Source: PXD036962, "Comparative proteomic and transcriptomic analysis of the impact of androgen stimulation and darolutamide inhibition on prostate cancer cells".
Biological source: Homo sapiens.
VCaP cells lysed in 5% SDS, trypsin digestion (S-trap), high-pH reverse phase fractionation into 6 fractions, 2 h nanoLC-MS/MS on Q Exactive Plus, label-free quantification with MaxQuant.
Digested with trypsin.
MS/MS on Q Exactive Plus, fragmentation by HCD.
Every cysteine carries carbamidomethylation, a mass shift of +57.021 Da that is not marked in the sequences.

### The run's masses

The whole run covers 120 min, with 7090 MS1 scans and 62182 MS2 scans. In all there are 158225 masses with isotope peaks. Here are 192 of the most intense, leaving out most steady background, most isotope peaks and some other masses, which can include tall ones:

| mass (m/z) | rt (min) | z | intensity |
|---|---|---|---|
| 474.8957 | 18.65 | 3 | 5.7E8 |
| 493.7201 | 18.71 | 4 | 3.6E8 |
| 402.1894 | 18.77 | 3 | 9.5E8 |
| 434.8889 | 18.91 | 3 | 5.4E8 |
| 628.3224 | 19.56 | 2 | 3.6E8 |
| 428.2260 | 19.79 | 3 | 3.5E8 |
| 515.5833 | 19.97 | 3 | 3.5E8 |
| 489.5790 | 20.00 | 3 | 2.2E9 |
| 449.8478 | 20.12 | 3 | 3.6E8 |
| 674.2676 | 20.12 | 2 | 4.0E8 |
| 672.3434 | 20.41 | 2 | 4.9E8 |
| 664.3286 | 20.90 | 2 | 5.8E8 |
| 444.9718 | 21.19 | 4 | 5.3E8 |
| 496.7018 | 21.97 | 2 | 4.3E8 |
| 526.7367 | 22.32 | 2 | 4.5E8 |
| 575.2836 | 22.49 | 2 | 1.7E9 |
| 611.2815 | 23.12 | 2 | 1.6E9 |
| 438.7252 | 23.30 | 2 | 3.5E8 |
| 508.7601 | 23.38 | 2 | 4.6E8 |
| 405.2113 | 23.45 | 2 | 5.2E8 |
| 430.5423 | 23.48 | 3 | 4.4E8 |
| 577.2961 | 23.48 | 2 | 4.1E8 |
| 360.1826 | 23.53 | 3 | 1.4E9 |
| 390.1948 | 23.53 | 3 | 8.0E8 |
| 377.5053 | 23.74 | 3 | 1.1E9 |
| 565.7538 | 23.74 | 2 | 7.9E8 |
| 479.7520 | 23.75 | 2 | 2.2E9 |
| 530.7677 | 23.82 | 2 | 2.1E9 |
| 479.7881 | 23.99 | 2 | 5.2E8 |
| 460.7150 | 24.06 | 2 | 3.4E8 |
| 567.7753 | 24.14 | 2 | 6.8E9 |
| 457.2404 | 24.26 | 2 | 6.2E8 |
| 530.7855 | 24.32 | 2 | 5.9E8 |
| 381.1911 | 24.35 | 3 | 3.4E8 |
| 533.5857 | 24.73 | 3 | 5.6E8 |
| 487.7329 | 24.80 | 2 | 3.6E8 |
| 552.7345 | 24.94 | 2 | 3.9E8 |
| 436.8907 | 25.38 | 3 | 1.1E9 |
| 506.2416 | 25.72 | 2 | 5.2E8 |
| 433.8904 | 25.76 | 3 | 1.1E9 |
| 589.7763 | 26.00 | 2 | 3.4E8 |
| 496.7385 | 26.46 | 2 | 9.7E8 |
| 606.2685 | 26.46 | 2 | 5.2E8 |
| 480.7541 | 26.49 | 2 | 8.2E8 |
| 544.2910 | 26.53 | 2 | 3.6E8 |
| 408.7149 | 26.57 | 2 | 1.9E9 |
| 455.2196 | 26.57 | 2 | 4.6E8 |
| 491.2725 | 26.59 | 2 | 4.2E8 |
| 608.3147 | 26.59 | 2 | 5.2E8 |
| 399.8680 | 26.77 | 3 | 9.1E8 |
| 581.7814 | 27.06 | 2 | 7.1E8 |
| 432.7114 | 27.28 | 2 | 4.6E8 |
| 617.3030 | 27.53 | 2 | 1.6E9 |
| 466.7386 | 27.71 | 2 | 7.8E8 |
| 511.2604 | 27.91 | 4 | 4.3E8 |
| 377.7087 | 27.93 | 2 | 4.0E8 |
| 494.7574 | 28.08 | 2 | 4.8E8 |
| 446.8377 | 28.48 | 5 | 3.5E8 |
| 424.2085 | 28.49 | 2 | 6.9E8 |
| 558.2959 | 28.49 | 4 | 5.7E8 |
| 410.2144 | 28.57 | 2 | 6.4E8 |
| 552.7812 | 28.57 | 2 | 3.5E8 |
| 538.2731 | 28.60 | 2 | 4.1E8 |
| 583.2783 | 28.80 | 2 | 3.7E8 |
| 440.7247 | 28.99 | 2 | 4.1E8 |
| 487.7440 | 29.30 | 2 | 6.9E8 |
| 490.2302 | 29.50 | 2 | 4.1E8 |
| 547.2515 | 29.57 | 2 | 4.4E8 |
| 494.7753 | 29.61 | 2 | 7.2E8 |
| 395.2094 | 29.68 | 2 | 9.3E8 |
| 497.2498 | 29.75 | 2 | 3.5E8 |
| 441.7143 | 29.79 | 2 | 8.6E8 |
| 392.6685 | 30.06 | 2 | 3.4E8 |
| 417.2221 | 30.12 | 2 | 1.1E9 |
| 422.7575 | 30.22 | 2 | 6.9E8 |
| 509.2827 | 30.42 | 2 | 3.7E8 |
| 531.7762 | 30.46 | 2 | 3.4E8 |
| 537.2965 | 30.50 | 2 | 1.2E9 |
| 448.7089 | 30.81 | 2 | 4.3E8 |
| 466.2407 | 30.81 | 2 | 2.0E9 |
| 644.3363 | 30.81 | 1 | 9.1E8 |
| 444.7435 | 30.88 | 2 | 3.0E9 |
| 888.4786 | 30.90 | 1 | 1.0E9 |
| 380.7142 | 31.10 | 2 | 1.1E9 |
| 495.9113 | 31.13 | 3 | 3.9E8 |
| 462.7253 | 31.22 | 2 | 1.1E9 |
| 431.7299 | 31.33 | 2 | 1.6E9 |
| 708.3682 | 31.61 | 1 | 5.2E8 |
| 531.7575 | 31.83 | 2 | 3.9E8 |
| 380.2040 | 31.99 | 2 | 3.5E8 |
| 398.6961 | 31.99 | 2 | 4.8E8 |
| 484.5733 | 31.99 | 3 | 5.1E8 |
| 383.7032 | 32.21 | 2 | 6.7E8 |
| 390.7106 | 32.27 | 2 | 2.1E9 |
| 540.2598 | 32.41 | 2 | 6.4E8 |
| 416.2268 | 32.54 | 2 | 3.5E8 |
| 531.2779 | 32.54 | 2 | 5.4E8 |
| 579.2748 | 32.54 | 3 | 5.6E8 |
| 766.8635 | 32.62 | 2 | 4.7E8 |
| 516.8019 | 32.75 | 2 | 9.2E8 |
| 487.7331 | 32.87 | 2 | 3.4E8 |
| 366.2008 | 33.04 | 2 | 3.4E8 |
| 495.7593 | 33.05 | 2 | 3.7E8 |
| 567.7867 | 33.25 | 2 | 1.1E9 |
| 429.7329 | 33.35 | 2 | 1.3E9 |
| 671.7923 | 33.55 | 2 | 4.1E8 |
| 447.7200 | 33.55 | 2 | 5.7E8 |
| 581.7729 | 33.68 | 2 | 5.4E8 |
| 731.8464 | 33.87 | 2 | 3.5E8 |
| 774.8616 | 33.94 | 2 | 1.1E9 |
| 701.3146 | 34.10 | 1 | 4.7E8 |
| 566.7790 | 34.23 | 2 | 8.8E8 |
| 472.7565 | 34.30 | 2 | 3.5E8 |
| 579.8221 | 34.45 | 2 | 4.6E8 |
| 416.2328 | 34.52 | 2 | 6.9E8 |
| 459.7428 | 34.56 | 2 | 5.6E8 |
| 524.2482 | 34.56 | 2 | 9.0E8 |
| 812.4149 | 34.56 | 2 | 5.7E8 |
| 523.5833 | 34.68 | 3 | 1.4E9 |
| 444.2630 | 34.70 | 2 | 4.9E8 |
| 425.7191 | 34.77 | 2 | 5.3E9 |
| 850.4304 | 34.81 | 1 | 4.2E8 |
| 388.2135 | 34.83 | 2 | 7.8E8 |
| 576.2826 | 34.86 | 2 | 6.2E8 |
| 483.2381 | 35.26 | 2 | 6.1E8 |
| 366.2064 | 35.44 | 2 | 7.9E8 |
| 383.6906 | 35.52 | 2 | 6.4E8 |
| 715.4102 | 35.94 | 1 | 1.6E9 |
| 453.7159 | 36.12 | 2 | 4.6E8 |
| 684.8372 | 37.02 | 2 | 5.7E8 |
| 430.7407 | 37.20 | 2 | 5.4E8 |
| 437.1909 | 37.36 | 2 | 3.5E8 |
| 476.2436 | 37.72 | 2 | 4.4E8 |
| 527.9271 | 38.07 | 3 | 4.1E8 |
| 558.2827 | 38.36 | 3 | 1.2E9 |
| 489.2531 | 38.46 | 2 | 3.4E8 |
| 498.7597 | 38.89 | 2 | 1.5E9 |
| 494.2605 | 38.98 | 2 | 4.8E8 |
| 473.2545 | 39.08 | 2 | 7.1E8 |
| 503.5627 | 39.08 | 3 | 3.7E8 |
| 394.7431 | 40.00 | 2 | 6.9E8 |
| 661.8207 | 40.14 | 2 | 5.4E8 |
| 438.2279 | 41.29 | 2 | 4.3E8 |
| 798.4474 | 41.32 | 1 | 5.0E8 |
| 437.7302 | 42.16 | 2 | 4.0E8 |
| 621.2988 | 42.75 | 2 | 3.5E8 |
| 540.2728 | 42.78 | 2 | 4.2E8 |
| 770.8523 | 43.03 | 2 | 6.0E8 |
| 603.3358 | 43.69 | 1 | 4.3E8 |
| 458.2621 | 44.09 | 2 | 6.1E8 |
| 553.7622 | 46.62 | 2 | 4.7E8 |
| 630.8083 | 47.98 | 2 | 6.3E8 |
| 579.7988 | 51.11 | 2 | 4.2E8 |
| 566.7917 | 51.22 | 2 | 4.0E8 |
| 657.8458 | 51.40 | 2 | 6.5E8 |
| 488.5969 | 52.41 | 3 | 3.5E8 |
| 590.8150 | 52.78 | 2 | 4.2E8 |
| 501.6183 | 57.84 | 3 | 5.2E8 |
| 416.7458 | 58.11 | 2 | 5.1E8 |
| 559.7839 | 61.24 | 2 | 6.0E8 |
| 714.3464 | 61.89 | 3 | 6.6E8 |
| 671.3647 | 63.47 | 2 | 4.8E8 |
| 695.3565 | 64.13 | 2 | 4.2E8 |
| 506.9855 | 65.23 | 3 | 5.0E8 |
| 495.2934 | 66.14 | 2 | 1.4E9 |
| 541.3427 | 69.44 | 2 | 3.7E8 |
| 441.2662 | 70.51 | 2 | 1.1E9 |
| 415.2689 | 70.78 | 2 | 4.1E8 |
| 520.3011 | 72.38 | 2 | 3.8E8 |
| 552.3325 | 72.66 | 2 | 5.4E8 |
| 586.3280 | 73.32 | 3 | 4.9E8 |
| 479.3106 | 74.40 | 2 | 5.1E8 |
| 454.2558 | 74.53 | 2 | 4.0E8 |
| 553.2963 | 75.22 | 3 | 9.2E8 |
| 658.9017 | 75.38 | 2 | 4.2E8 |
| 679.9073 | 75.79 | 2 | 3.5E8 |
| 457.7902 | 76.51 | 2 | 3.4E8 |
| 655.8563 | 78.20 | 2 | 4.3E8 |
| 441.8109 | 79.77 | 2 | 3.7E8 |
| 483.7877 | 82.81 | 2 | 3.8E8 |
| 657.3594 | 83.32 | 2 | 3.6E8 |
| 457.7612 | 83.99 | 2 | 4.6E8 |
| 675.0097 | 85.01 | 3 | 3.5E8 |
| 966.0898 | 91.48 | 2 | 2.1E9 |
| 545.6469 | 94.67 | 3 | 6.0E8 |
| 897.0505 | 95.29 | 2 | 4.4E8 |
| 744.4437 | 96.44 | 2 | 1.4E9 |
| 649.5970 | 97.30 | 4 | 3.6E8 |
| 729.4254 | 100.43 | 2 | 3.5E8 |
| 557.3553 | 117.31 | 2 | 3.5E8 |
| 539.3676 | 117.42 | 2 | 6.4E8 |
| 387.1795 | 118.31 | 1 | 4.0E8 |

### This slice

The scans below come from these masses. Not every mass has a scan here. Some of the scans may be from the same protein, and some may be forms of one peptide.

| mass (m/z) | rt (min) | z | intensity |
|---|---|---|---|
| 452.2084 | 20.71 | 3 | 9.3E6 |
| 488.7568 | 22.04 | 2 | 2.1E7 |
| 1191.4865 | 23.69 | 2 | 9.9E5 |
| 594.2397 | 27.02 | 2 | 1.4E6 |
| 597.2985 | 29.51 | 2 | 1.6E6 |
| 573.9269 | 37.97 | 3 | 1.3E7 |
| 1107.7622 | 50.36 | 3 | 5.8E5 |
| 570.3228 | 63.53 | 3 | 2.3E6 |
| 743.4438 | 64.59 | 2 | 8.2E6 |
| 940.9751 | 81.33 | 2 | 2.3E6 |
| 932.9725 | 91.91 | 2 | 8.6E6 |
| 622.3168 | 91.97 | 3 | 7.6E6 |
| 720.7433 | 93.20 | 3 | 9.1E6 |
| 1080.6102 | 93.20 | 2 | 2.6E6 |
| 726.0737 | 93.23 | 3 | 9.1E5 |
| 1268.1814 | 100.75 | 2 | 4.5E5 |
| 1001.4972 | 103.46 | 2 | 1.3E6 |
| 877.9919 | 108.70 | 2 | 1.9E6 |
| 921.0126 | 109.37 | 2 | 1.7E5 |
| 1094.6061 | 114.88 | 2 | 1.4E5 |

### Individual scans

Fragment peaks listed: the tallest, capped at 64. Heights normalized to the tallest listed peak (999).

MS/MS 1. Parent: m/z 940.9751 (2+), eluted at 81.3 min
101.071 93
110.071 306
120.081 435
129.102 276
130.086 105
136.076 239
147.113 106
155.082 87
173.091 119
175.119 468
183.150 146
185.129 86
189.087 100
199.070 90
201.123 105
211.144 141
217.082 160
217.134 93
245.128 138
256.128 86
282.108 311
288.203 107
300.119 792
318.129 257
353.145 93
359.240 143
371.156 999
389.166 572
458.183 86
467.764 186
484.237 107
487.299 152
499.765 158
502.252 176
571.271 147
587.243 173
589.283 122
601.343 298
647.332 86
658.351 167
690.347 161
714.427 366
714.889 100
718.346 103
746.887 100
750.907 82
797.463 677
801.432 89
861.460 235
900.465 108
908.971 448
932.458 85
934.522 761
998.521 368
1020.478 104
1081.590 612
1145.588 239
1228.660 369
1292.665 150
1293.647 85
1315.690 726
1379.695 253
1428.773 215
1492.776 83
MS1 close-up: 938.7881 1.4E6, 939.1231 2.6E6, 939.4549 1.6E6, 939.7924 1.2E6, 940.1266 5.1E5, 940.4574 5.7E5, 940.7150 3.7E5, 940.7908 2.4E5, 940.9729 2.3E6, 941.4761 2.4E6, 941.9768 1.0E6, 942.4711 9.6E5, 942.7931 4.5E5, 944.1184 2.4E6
Ranked matches:
- DTTALSFFHM[+15.9949]LNGAALR (prob. 99%)
Annotated peaks:
* 110.071 = imm H
* 120.081 = imm F
* 155.082 = TA-18 internal
* 173.091 = TA internal
* 175.119 = y(1)
* 185.129 = AL internal
* 189.087 = a(2)
* 199.070 = b(2)-18
* 201.123 = LS internal
* 217.082 = b(2)
* 288.203 = y(2)
* 300.119 = b(3)-18
* 318.129 = b(3)
* 359.240 = y(3)
* 371.156 = b(4)-18
* 389.166 = b(4)
* 467.764 = y(9)-64(2+)
* 484.237 = b(5)-18
* 487.299 = y(5)
* 499.765 = y(9)(2+)
* 502.252 = b(5)
* 571.271 = b(6)-18
* 589.283 = b(6)
* 601.343 = y(6)
* 658.351 = y(12)-64(2+)
* 690.347 = y(12)(2+)
* 714.427 = y(7)
* 714.889 = y(13)-64(2+)
* 718.346 = b(7)-18
* 746.887 = y(13)(2+)
* 797.463 = y(8)-64
* 861.460 = y(8)
* 908.971 = p-64(2+)
* 932.458 = p-17(2+)
* 934.522 = y(9)-64
* 998.521 = y(9)
* 1020.478 = b(9)
* 1081.590 = y(10)-64
* 1145.588 = y(10)
* 1228.660 = y(11)-64
* 1292.665 = y(11)
* 1315.690 = y(12)-64
* 1379.695 = y(12)
* 1428.773 = y(13)-64
* 1492.776 = y(13)

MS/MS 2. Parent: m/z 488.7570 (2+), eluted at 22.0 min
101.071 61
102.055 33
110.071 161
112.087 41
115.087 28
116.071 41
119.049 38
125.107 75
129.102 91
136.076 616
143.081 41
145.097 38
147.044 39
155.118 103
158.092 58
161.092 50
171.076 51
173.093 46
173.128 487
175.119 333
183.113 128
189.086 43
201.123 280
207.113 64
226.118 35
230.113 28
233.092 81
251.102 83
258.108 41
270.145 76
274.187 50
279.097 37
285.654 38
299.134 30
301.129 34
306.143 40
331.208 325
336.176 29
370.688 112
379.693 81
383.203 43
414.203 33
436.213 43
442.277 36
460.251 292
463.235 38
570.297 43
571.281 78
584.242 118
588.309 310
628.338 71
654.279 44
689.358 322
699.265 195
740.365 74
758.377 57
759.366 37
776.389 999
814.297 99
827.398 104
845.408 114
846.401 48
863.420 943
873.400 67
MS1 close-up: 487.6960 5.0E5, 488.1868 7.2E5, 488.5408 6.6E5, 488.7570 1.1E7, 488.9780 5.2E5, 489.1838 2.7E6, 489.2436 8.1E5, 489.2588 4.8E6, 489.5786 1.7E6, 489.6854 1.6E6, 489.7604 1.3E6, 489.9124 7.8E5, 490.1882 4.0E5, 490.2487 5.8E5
Ranked matches:
- LSSTQEGVR (prob. 99%)
Annotated peaks:
* 101.071 = imm Q
* 102.055 = imm E
* 112.087 = imm R-17
* 158.092 = y(1)-17
* 161.092 = ST-28 internal
* 171.076 = ST-18 internal
* 173.128 = a(2)
* 175.119 = y(1)
* 183.113 = b(2)-18
* 189.086 = ST internal
* 201.123 = b(2)
* 230.113 = TQ internal
* 258.108 = QE internal
* 270.145 = b(3)-18
* 274.187 = y(2)
* 285.654 = y(5)-18(2+)
* 331.208 = y(3)
* 336.176 = y(6)-18(2+)
* 379.693 = y(7)-18(2+)
* 460.251 = y(4)
* 570.297 = y(5)-18
* 571.281 = y(5)-17
* 588.309 = y(5)
* 689.358 = y(6)
* 758.377 = y(7)-18
* 759.366 = y(7)-17
* 776.389 = y(7)
* 845.408 = y(8)-18
* 846.401 = y(8)-17
* 863.420 = y(8)

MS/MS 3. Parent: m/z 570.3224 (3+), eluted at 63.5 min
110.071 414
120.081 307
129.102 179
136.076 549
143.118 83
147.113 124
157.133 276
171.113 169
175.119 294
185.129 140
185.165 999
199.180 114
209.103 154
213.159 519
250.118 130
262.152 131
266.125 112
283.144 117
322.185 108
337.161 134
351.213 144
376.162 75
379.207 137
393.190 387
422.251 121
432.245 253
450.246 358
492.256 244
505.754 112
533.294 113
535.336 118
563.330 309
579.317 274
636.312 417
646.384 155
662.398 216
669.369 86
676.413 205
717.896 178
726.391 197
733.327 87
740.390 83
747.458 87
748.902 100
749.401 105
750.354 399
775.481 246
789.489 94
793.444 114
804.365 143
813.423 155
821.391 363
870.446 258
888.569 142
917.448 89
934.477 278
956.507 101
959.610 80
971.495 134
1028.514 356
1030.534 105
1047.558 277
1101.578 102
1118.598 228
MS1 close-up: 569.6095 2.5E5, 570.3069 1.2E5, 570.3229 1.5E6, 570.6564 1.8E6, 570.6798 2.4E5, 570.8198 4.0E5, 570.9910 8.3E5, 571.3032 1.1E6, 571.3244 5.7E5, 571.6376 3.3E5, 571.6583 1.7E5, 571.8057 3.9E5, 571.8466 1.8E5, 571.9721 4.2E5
Ranked matches:
- VLLGAHALLANGSVMSR (prob. 99%)
Annotated peaks:
* 110.071 = imm H
* 143.118 = LG-28 internal
* 157.133 = AL-28 internal
* 171.113 = LG internal
* 175.119 = y(1)
* 185.129 = AL internal
* 185.165 = a(2)
* 209.103 = AH internal
* 213.159 = b(2)
* 262.152 = y(2)
* 266.125 = GAH internal
* 322.185 = HAL internal
* 337.161 = GAHA internal
* 376.162 = y(3)-17
* 379.207 = LGAH internal
* 393.190 = y(3)
* 492.256 = y(4)
* 636.312 = y(6)
* 662.398 = b(7)
* 733.327 = y(7)-17
* 740.390 = y(15)-17(2+)
* 748.902 = y(15)(2+)
* 749.401 = y(15)(2+) isotope
* 750.354 = y(7)
* 775.481 = b(8)
* 804.365 = y(8)-17
* 821.391 = y(8)
* 888.569 = b(9)
* 917.448 = y(9)-17
* 934.477 = y(9)
* 959.610 = b(10)
* 1030.534 = y(10)-17
* 1047.558 = y(10)
* 1101.578 = y(11)-17
* 1118.598 = y(11)

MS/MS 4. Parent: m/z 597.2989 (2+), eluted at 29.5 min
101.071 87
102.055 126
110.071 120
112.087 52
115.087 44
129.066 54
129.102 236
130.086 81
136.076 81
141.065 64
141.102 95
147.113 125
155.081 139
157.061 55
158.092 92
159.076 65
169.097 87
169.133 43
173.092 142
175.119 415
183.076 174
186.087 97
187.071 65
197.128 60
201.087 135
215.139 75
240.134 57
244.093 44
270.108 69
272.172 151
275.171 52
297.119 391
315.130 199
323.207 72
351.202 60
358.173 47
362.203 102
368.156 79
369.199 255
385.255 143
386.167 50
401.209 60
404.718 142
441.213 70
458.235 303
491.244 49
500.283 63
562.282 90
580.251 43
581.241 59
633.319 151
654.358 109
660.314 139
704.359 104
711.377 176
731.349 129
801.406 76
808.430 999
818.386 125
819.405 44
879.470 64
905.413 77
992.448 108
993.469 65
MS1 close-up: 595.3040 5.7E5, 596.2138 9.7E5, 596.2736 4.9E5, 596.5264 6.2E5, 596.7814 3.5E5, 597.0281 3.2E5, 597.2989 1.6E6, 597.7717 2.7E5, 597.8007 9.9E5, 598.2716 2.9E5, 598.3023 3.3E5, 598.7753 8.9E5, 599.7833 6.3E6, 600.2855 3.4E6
Ranked matches:
- EANAPGPVPGER (prob. 99%)
Annotated peaks:
* 102.055 = a(1)
* 112.087 = imm R-17
* 141.102 = AP-28 internal
* 155.081 = PG internal
* 158.092 = y(1)-17
* 159.076 = GE-28 internal
* 169.097 = AP internal
* 169.133 = PV-28 internal
* 173.092 = a(2)
* 175.119 = y(1)
* 183.076 = b(2)-18
* 186.087 = AN internal
* 187.071 = GE internal
* 197.128 = PV internal
* 201.087 = b(2)
* 297.119 = b(3)-18
* 315.130 = b(3)
* 351.202 = PGPV internal
* 358.173 = a(4)
* 368.156 = b(4)-18
* 386.167 = b(4)
* 404.718 = y(8)(2+)
* 441.213 = y(4)-17
* 458.235 = y(4)
* 654.358 = y(6)
* 711.377 = y(7)
* 808.430 = y(8)
* 879.470 = y(9)
Another precursor seems to contribute: EASSSACDLPR/2 at m/z 596.77, with y(2) 272.172, y(3) 385.255, y(4) 500.283, y(5) 660.314, y(6) 731.349, y(7) 818.386, y(8) 905.413, y(9) 992.448

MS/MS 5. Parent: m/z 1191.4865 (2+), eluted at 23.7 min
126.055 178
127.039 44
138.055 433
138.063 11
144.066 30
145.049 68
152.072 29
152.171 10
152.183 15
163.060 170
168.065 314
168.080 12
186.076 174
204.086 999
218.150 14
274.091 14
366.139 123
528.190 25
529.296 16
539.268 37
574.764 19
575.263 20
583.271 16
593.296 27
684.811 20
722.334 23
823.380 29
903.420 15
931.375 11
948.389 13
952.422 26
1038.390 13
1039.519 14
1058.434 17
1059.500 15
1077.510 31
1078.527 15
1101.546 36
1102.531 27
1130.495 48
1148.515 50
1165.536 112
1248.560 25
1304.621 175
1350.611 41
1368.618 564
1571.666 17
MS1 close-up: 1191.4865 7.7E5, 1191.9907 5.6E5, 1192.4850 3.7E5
Ranked matches:
- VN[+1216.4229]ETEM[+15.9949]DIAK (prob. 90%)
Annotated peaks:
* 138.055 = ox HexNAc fragment
* 144.066 = ox HexNAc fragment
* 168.065 = ox HexNAc-2H2O
* 186.076 = ox HexNAc-H2O
* 204.086 = ox HexNAc
* 218.150 = y(2)
* 366.139 = ox HexHexNAc
* 528.190 = ox Hex2HexNAc
* 529.296 = y(5)-64
* 583.271 = Y0(2+)
* 593.296 = y(5)
* 684.811 = Y1(2+)
* 722.334 = y(6)
* 823.380 = y(7)
* 948.389 = b(8)
* 952.422 = y(8)
* 1165.536 = Y0
* 1368.618 = Y1

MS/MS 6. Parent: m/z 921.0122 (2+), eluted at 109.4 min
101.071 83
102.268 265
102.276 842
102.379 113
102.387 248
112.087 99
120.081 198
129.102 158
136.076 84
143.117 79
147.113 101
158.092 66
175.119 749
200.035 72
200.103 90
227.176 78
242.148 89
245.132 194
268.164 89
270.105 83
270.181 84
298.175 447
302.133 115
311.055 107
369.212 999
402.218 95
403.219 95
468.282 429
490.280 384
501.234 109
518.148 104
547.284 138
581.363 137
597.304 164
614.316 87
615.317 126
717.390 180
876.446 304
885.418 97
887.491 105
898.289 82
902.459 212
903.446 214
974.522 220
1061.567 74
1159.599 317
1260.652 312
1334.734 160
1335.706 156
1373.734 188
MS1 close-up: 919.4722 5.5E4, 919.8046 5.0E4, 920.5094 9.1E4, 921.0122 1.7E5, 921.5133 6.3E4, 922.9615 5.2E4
Ranked matches:
- [+27.9949]-GLVAVITGGASGLGLATAER (prob. 90%)
Annotated peaks:
* 112.087 = imm R-17
* 158.092 = y(1)-17
* 175.119 = y(1)
* 242.148 = GLA internal
* 270.181 = a(3)
* 298.175 = b(3)
* 302.133 = TAE internal
* 369.212 = b(4)
* 468.282 = b(5)
* 547.284 = y(5)
* 581.363 = b(6)
* 717.390 = y(7)
* 887.491 = y(9)
* 974.522 = y(10)
* 1159.599 = y(13)
* 1260.652 = y(14)
* 1373.734 = y(15)

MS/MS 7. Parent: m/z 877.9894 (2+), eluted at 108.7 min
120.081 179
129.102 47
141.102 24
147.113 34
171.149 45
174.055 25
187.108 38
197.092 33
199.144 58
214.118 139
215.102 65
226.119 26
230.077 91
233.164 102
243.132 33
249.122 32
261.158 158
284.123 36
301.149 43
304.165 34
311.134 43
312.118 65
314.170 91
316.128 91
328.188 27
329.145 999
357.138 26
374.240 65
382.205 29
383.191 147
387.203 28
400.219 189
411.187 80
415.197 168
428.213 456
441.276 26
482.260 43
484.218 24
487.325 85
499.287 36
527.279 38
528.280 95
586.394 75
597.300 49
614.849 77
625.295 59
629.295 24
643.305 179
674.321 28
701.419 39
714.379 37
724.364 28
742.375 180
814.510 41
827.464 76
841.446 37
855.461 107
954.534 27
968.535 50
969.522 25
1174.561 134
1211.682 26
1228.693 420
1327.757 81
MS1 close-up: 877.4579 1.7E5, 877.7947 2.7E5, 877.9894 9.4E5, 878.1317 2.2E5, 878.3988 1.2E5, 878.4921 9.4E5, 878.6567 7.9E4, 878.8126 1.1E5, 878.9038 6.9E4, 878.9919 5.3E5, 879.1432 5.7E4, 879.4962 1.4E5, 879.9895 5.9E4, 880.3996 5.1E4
Ranked matches:
- VNDVVPW[+31.9898]VLDVILNK (prob. 85%)
Annotated peaks:
* 129.102 = y(1)-18
* 147.113 = y(1)
* 171.149 = VV-28 internal
* 187.108 = DV-28 internal
* 197.092 = b(2)-17
* 199.144 = VV internal
* 214.118 = b(2)
* 215.102 = DV internal
* 230.077 = ND internal
* 261.158 = y(2)
* 301.149 = a(3)
* 311.134 = b(3)-18
* 312.118 = b(3)-17
* 314.170 = DVV internal
* 316.128 = PW[+31.9898] internal
* 328.188 = VLD internal
* 329.145 = b(3)
* 374.240 = y(3)
* 400.219 = a(4)
* 411.187 = b(4)-17
* 415.197 = VPW[+31.9898] internal
* 428.213 = b(4)
* 487.325 = y(4)
* 499.287 = a(5)
* 527.279 = b(5)
* 528.280 = PW[+31.9898]VL internal
* 586.394 = y(5)
* 614.849 = y(10)(2+)
* 643.305 = PW[+31.9898]VLD internal
* 701.419 = y(6)
* 742.375 = PW[+31.9898]VLDV internal
* 814.510 = y(7)
* 1211.682 = y(10)-17
* 1228.693 = y(10)
* 1327.757 = y(11)

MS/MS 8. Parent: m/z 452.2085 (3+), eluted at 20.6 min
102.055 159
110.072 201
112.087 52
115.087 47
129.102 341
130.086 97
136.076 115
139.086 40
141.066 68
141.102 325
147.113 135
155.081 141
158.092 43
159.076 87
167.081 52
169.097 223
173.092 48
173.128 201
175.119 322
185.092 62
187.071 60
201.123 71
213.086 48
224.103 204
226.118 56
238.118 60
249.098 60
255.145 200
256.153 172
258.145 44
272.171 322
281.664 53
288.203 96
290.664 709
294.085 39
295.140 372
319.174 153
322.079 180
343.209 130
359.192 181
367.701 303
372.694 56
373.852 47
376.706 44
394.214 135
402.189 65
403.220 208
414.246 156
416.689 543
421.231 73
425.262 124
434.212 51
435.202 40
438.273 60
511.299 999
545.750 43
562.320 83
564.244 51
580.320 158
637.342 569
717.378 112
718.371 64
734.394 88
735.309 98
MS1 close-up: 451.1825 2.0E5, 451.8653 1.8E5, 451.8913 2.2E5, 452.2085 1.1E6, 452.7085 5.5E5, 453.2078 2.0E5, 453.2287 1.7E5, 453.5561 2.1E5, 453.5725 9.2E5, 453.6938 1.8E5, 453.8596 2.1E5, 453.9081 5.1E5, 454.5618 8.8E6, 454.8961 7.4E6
Ranked matches:
- SLM[+15.9949]NNSKEEMR (prob. 90%)
Annotated peaks:
* 102.055 = imm E
* 112.087 = imm R-17
* 158.092 = y(1)-17
* 173.128 = a(2)
* 175.119 = y(1)
* 201.123 = b(2)
* 435.202 = y(3)
* 564.244 = y(4)

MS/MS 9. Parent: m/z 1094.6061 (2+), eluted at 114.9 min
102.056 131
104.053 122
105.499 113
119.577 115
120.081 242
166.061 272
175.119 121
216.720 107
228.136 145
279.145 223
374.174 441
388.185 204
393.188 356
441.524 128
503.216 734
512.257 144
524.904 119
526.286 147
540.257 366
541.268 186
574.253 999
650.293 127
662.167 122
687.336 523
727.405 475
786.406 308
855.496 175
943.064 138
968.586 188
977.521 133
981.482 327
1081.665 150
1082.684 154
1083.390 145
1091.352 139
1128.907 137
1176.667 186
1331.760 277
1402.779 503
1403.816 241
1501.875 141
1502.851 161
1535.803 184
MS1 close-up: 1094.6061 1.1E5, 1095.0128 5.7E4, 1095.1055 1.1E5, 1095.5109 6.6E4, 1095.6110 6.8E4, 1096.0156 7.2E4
Ranked matches:
- [+27.9949]-TLMEALVASYLIKPEVQVR (prob. 90%)
Annotated peaks:
* 102.056 = a(1)
* 104.053 = imm M
* 175.119 = y(1)
* 374.174 = b(3)
* 503.216 = b(4)
* 574.253 = b(5)
* 687.336 = b(6)
* 727.405 = y(6)
* 786.406 = b(7)
* 855.496 = y(7)
* 968.586 = y(8)
* 1081.665 = y(9)
* 1331.760 = y(11)
* 1402.779 = y(12)
* 1501.875 = y(13)

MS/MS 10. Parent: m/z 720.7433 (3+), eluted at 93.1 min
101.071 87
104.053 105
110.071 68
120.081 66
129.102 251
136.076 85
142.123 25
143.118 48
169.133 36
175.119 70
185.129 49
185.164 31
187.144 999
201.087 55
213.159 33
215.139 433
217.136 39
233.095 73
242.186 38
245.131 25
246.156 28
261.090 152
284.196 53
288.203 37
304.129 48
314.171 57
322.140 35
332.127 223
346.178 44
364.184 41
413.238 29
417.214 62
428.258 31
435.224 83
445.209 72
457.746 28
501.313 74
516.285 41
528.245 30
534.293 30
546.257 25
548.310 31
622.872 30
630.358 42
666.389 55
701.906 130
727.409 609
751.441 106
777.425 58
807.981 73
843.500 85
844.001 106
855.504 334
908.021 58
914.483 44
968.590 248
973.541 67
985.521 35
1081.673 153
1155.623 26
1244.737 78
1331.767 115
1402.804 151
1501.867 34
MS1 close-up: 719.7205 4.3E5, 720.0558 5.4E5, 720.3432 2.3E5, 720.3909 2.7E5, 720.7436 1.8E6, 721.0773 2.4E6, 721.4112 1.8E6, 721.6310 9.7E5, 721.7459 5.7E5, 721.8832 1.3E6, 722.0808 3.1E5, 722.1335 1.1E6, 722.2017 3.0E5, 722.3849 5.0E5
Compared with scan 9, the neutral mass is about 27.99 Da lighter. The peaks in common include scan 9's y(1), y(6), y(7), y(8), y(9), y(11), y(12) and y(13). Shifted by that mass: scan 9's b(3) to 346.178, b(5) to 546.257.
Ranked matches:
- TLMEALVASYLIKPEVQVR (prob. 99%)
Annotated peaks:
* 101.071 = imm Q
* 104.053 = imm M
* 136.076 = imm Y
* 175.119 = y(1)
* 185.129 = AL internal
* 185.164 = LV-28 internal
* 187.144 = a(2)
* 201.087 = EA internal
* 213.159 = LV internal
* 215.139 = b(2)
* 217.136 = LM-28 internal
* 233.095 = ME-28 internal
* 242.186 = IK internal
* 245.131 = LM internal
* 261.090 = ME internal
* 284.196 = ALV internal
* 304.129 = ASY-18 internal
* 314.171 = EAL internal
* 322.140 = ASY internal
* 332.127 = MEA internal
* 346.178 = b(3)
* 364.184 = SYL internal
* 413.238 = EALV internal
* 428.258 = y(7)(2+)
* 435.224 = ASYL internal
* 445.209 = LMEA internal
* 501.313 = y(4)
* 528.245 = b(5)-18
* 546.257 = b(5)
* 622.872 = y(10)(2+)
* 630.358 = y(5)
* 666.389 = y(11)(2+)
* 701.906 = y(12)(2+)
* 727.409 = y(6)
* 751.441 = y(13)(2+)
* 807.981 = y(14)(2+)
* 843.500 = y(15)(2+)
* 844.001 = y(15)(2+) isotope
* 855.504 = y(7)
* 908.021 = y(16)(2+)
* 968.590 = y(8)
* 973.541 = y(17)(2+)
* 1081.673 = y(9)
* 1244.737 = y(10)
* 1331.767 = y(11)
* 1402.804 = y(12)
* 1501.867 = y(13)

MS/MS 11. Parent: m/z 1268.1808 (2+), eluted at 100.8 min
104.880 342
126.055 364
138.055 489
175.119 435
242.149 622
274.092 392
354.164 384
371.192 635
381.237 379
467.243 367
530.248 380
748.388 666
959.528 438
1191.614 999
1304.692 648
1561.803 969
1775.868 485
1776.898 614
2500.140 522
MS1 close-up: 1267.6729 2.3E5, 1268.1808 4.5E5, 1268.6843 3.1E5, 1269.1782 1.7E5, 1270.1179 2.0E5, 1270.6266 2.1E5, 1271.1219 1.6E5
Ranked matches:
- QIELQFTIGEAITSAAIGTSSVAAR via the M+1 peak (prob. 90%)
Annotated peaks:
* 175.119 = y(1)
* 242.149 = b(2)
* 354.164 = b(3)-17
* 371.192 = b(3)
* 467.243 = b(4)-17
* 748.388 = y(8)
* 1191.614 = y(13)
* 1304.692 = y(14)
* 1561.803 = y(17)

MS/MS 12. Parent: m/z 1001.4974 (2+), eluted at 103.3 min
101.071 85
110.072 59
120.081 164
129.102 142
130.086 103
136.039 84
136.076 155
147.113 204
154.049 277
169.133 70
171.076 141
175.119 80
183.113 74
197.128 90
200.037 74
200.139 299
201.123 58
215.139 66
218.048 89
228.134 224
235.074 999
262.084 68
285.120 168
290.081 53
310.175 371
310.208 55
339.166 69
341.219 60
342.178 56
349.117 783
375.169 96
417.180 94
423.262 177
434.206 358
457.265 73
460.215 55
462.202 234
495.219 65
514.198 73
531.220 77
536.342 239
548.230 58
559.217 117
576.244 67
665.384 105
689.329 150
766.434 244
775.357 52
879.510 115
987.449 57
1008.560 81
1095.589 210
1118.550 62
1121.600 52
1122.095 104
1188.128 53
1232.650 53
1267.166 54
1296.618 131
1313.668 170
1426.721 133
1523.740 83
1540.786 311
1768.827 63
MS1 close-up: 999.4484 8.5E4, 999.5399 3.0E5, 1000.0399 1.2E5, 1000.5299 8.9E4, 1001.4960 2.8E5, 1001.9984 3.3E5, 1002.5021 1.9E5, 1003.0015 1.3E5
Ranked matches:
- SM[+15.9949]NINLW[+31.9898]SEITELLYK (prob. 90%)
Annotated peaks:
* 129.102 = y(1)-18
* 130.086 = y(1)-17
* 136.076 = imm Y
* 147.113 = y(1)
* 171.076 = b(2)-64
* 197.128 = IT-18 internal
* 200.139 = NI-28 internal
* 215.139 = IT internal
* 228.134 = NI internal
* 235.074 = b(2)
* 262.084 = M[+15.9949]N internal
* 285.120 = b(3)-64
* 310.175 = y(2)
* 341.219 = INL internal
* 342.178 = NIN internal
* 349.117 = b(3)
* 375.169 = M[+15.9949]NI internal
* 423.262 = y(3)
* 434.206 = a(4)
* 457.265 = ITEL internal
* 462.202 = b(4)
* 536.342 = y(4)
* 548.230 = LW[+31.9898]SE internal
* 559.217 = b(5)-17
* 576.244 = b(5)
* 665.384 = y(5)
* 689.329 = b(6)
* 766.434 = y(6)
* 879.510 = y(7)
* 1008.560 = y(8)
* 1095.589 = y(9)
* 1313.668 = y(10)
* 1540.786 = y(12)

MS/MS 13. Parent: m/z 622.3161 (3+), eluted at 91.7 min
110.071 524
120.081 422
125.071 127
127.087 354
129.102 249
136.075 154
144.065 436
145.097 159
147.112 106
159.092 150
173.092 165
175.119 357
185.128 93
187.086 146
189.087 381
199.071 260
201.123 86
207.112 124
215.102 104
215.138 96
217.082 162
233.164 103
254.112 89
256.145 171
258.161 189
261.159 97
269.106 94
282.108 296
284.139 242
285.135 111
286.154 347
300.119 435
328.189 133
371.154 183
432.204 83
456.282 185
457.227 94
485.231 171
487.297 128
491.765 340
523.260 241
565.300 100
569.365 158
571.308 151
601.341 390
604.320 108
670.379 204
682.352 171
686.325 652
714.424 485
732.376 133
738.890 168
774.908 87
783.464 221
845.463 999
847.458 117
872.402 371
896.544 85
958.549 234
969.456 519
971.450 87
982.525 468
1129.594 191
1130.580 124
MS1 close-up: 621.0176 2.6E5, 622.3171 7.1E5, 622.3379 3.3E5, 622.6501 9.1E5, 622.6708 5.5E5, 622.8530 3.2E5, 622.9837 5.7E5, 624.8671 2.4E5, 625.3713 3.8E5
Compared with scan 1, this peptide measures about 16.01 Da lighter. Shared peaks include that scan's b(2), y(1), y(5), y(6) and y(7). Shifted by that mass, divided by the ion's charge: that scan's y(8) to 845.463, y(9) to 982.525, y(9)(2+) to 491.765, y(10) to 1129.594, y(12)(2+) to 682.352.
Ranked matches:
- DTTALSFFHMLNGAALR (prob. 99%)
Annotated peaks:
* 110.071 = imm H
* 120.081 = imm F
* 145.097 = TA-28 internal
* 173.092 = TA internal
* 175.119 = y(1)
* 185.128 = AL internal
* 189.087 = a(2)
* 199.071 = b(2)-18
* 201.123 = LS internal
* 217.082 = b(2)
* 269.106 = HM internal
* 285.135 = FH internal
* 300.119 = b(3)-18
* 371.154 = b(4)-18
* 432.204 = FFH internal
* 487.297 = y(5)
* 491.765 = y(9)(2+)
* 565.300 = y(10)(2+)
* 601.341 = y(6)
* 682.352 = y(12)(2+)
* 714.424 = y(7)
* 738.890 = y(13)(2+)
* 845.463 = y(8)
* 982.525 = y(9)
* 1129.594 = y(10)

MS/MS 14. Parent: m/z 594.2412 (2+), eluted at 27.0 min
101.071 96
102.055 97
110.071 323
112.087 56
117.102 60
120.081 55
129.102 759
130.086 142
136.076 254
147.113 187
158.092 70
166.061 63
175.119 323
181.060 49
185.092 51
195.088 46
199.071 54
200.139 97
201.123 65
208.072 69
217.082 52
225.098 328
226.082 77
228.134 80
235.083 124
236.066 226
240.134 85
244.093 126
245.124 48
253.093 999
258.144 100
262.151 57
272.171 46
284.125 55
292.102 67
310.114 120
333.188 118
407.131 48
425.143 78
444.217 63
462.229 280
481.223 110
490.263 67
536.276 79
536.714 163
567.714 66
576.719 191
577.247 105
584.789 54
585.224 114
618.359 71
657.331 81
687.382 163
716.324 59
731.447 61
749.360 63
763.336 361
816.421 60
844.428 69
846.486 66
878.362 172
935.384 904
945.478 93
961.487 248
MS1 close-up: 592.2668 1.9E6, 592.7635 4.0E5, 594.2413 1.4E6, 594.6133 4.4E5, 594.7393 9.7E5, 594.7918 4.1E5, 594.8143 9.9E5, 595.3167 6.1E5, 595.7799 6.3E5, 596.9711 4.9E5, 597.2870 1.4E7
Ranked matches:
- DHGDWDEASR (prob. 99%)
Annotated peaks:
* 102.055 = imm E
* 110.071 = imm H
* 112.087 = imm R-17
* 158.092 = y(1)-17
* 175.119 = y(1)
* 195.088 = HG internal
* 225.098 = a(2)
* 235.083 = b(2)-18
* 245.124 = y(2)-17
* 253.093 = b(2)
* 262.151 = y(2)
* 292.102 = b(3)-18
* 310.114 = b(3)
* 333.188 = y(3)
* 407.131 = b(4)-18
* 425.143 = b(4)
* 444.217 = y(4)-18
* 462.229 = y(4)
* 763.336 = y(6)
* 878.362 = y(7)
* 935.384 = y(8)

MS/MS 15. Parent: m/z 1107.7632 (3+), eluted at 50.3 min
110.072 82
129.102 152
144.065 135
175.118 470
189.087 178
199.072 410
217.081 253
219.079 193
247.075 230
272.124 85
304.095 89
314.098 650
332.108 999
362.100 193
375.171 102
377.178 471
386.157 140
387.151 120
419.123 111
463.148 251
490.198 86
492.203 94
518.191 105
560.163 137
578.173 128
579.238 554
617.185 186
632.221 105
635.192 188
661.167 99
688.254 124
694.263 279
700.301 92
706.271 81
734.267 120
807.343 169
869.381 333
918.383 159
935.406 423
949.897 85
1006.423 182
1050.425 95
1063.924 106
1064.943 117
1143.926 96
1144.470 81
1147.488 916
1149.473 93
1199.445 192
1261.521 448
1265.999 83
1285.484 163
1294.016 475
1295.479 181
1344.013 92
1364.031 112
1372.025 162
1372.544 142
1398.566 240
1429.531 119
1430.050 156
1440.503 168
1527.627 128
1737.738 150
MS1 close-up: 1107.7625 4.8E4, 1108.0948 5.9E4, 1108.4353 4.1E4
Ranked matches:
- DTDMDGVGDQCDNCPLEHNPDQLDSDSDR via the M+1 peak (prob. 80%)
- DTDMDGVGDQ[+0.9840]CDNCPLEHNPDQLDSDSDR (prob. 5%)
A deamidated peptide is hard to tell from a heavier isotope of the unmodified one.
Annotated peaks under the best match:
* 110.072 = imm H
* 175.118 = y(1)
* 189.087 = a(2)
* 199.072 = b(2)-18
* 217.081 = b(2)
* 219.079 = DM-28 internal
* 247.075 = DM internal
* 272.124 = DGV internal
* 304.095 = MDG internal
* 314.098 = b(3)-18
* 332.108 = b(3)
* 362.100 = DMD internal
* 377.178 = y(3)
* 419.123 = DMDG internal
* 463.148 = b(4)
* 492.203 = y(4)
* 560.163 = b(5)-18
* 578.173 = b(5)
* 579.238 = y(5)
* 617.185 = b(6)-18
* 635.192 = b(6)
* 694.263 = y(6)
* 706.271 = a(7)
* 734.267 = b(7)
* 807.343 = y(7)
* 869.381 = y(15)(2+)
* 918.383 = y(8)-17
* 935.406 = y(8)
* 1006.423 = y(17)(2+)
* 1050.425 = y(9)
* 1063.924 = y(18)(2+)
* 1147.488 = y(10)
* 1199.445 = y(20)-17(2+)
* 1261.521 = y(11)
* 1285.484 = y(22)-17(2+)
* 1294.016 = y(22)(2+)
* 1372.025 = y(24)(2+)
* 1398.566 = y(12)
* 1527.627 = y(13)
* 1737.738 = y(15)

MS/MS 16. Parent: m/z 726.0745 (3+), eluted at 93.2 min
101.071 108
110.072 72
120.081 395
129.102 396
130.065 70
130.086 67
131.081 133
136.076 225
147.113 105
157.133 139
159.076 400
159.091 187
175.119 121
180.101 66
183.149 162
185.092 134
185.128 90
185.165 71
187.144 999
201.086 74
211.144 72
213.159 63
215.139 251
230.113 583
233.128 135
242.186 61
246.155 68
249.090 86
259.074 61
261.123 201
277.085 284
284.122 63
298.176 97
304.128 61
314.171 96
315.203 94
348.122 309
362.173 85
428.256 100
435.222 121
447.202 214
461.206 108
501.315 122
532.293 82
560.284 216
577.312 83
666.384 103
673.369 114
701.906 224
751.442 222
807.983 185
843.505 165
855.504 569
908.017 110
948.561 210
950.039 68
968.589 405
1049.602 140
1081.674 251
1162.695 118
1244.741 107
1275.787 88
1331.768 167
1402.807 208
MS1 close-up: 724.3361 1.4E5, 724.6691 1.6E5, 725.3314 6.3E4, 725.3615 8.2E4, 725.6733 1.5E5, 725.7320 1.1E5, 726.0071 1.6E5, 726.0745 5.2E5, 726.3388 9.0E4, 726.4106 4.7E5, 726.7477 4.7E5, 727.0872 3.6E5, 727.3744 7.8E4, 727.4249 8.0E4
Against scan 10, the neutral mass is about 15.99 Da heavier. The peaks in common include that scan's y(11), y(11)(2+), y(12), y(12)(2+), y(13)(2+), y(14)(2+), y(15)(2+) and y(16)(2+). Moved by the same mass: scan 10's b(3) to 362.173.
Ranked matches:
- TLM[+15.9949]EALVASYLIKPEVQVR (prob. 99%)
Annotated peaks:
* 101.071 = imm Q
* 131.081 = AS-28 internal
* 136.076 = imm Y
* 157.133 = AL-28 internal
* 159.076 = AS internal
* 175.119 = y(1)
* 185.128 = AL internal
* 185.165 = LV-28 internal
* 187.144 = a(2)
* 201.086 = EA internal
* 213.159 = LV internal
* 215.139 = b(2)
* 242.186 = IK internal
* 249.090 = M[+15.9949]E-28 internal
* 259.074 = M[+15.9949]E-18 internal
* 277.085 = M[+15.9949]E internal
* 298.176 = b(3)-64
* 314.171 = EAL internal
* 348.122 = M[+15.9949]EA internal
* 362.173 = b(3)
* 428.256 = y(7)(2+)
* 435.222 = ASYL internal
* 461.206 = LM[+15.9949]EA internal
* 501.315 = y(4)
* 666.384 = y(11)(2+)
* 701.906 = y(12)(2+)
* 751.442 = y(13)(2+)
* 807.983 = y(14)(2+)
* 843.505 = y(15)(2+)
* 855.504 = y(7)
* 908.017 = y(16)(2+)
* 968.589 = y(8)
* 1081.674 = y(9)
* 1244.741 = y(10)
* 1331.768 = y(11)
* 1402.807 = y(12)

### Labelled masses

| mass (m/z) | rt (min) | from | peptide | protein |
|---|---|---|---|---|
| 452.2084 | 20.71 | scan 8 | SLM[+15.9949]NNSKEEMR | ECPAS |
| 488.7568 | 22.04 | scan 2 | LSSTQEGVR | ECPAS |
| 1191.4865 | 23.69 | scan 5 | VN[+1216.4229]ETEM[+15.9949]DIAK | CREG1 |
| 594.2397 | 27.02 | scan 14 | DHGDWDEASR | CREG1 |
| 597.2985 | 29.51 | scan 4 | EANAPGPVPGER | SUMF1 |
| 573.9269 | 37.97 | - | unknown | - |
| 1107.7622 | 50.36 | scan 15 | DTDMDGVGDQCDNCPLEHNPDQLDSDSDR via the M+1 peak (uncertain) | THBS1 |
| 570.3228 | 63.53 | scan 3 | VLLGAHALLANGSVMSR | EIF2B4 |
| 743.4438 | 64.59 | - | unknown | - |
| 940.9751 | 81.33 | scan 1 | DTTALSFFHM[+15.9949]LNGAALR | LRPPRC |
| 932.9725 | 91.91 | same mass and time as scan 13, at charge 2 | DTTALSFFHMLNGAALR | LRPPRC |
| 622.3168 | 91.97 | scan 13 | DTTALSFFHMLNGAALR | LRPPRC |
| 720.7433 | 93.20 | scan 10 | TLMEALVASYLIKPEVQVR | ECPAS |
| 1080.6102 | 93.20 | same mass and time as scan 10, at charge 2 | TLMEALVASYLIKPEVQVR | ECPAS |
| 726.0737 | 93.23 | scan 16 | TLM[+15.9949]EALVASYLIKPEVQVR | ECPAS |
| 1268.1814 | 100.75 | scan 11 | QIELQFTIGEAITSAAIGTSSVAAR via the M+1 peak | ECPAS |
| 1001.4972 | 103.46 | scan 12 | SM[+15.9949]NINLW[+31.9898]SEITELLYK | LRPPRC |
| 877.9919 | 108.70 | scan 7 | VNDVVPW[+31.9898]VLDVILNK | ECPAS |
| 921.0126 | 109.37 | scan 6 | [+27.9949]-GLVAVITGGASGLGLATAER | HSD17B10 |
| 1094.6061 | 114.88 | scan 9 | [+27.9949]-TLMEALVASYLIKPEVQVR | ECPAS |

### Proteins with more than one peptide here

- Scans 1, 12 and 13: 2 peptides of Leucine-rich PPR motif-containing protein, mitochondrial (LRPPRC, P42704). These scans cover residues 551-566 and 783-799 of its 1394 residues.
- Scans 2, 7, 8, 9, 10, 11 and 16: 5 peptides of Proteasome adapter and scaffold protein ECM29 (ECPAS, Q5VYK3). These scans cover residues 47-55, 479-497, 700-710, 893-917 and 935-949 of its 1845 residues.
- Scans 5 and 14: 2 peptides of Protein CREG1 (CREG1, O75629). These scans cover residues 36-45 and 159-168 of its 220 residues.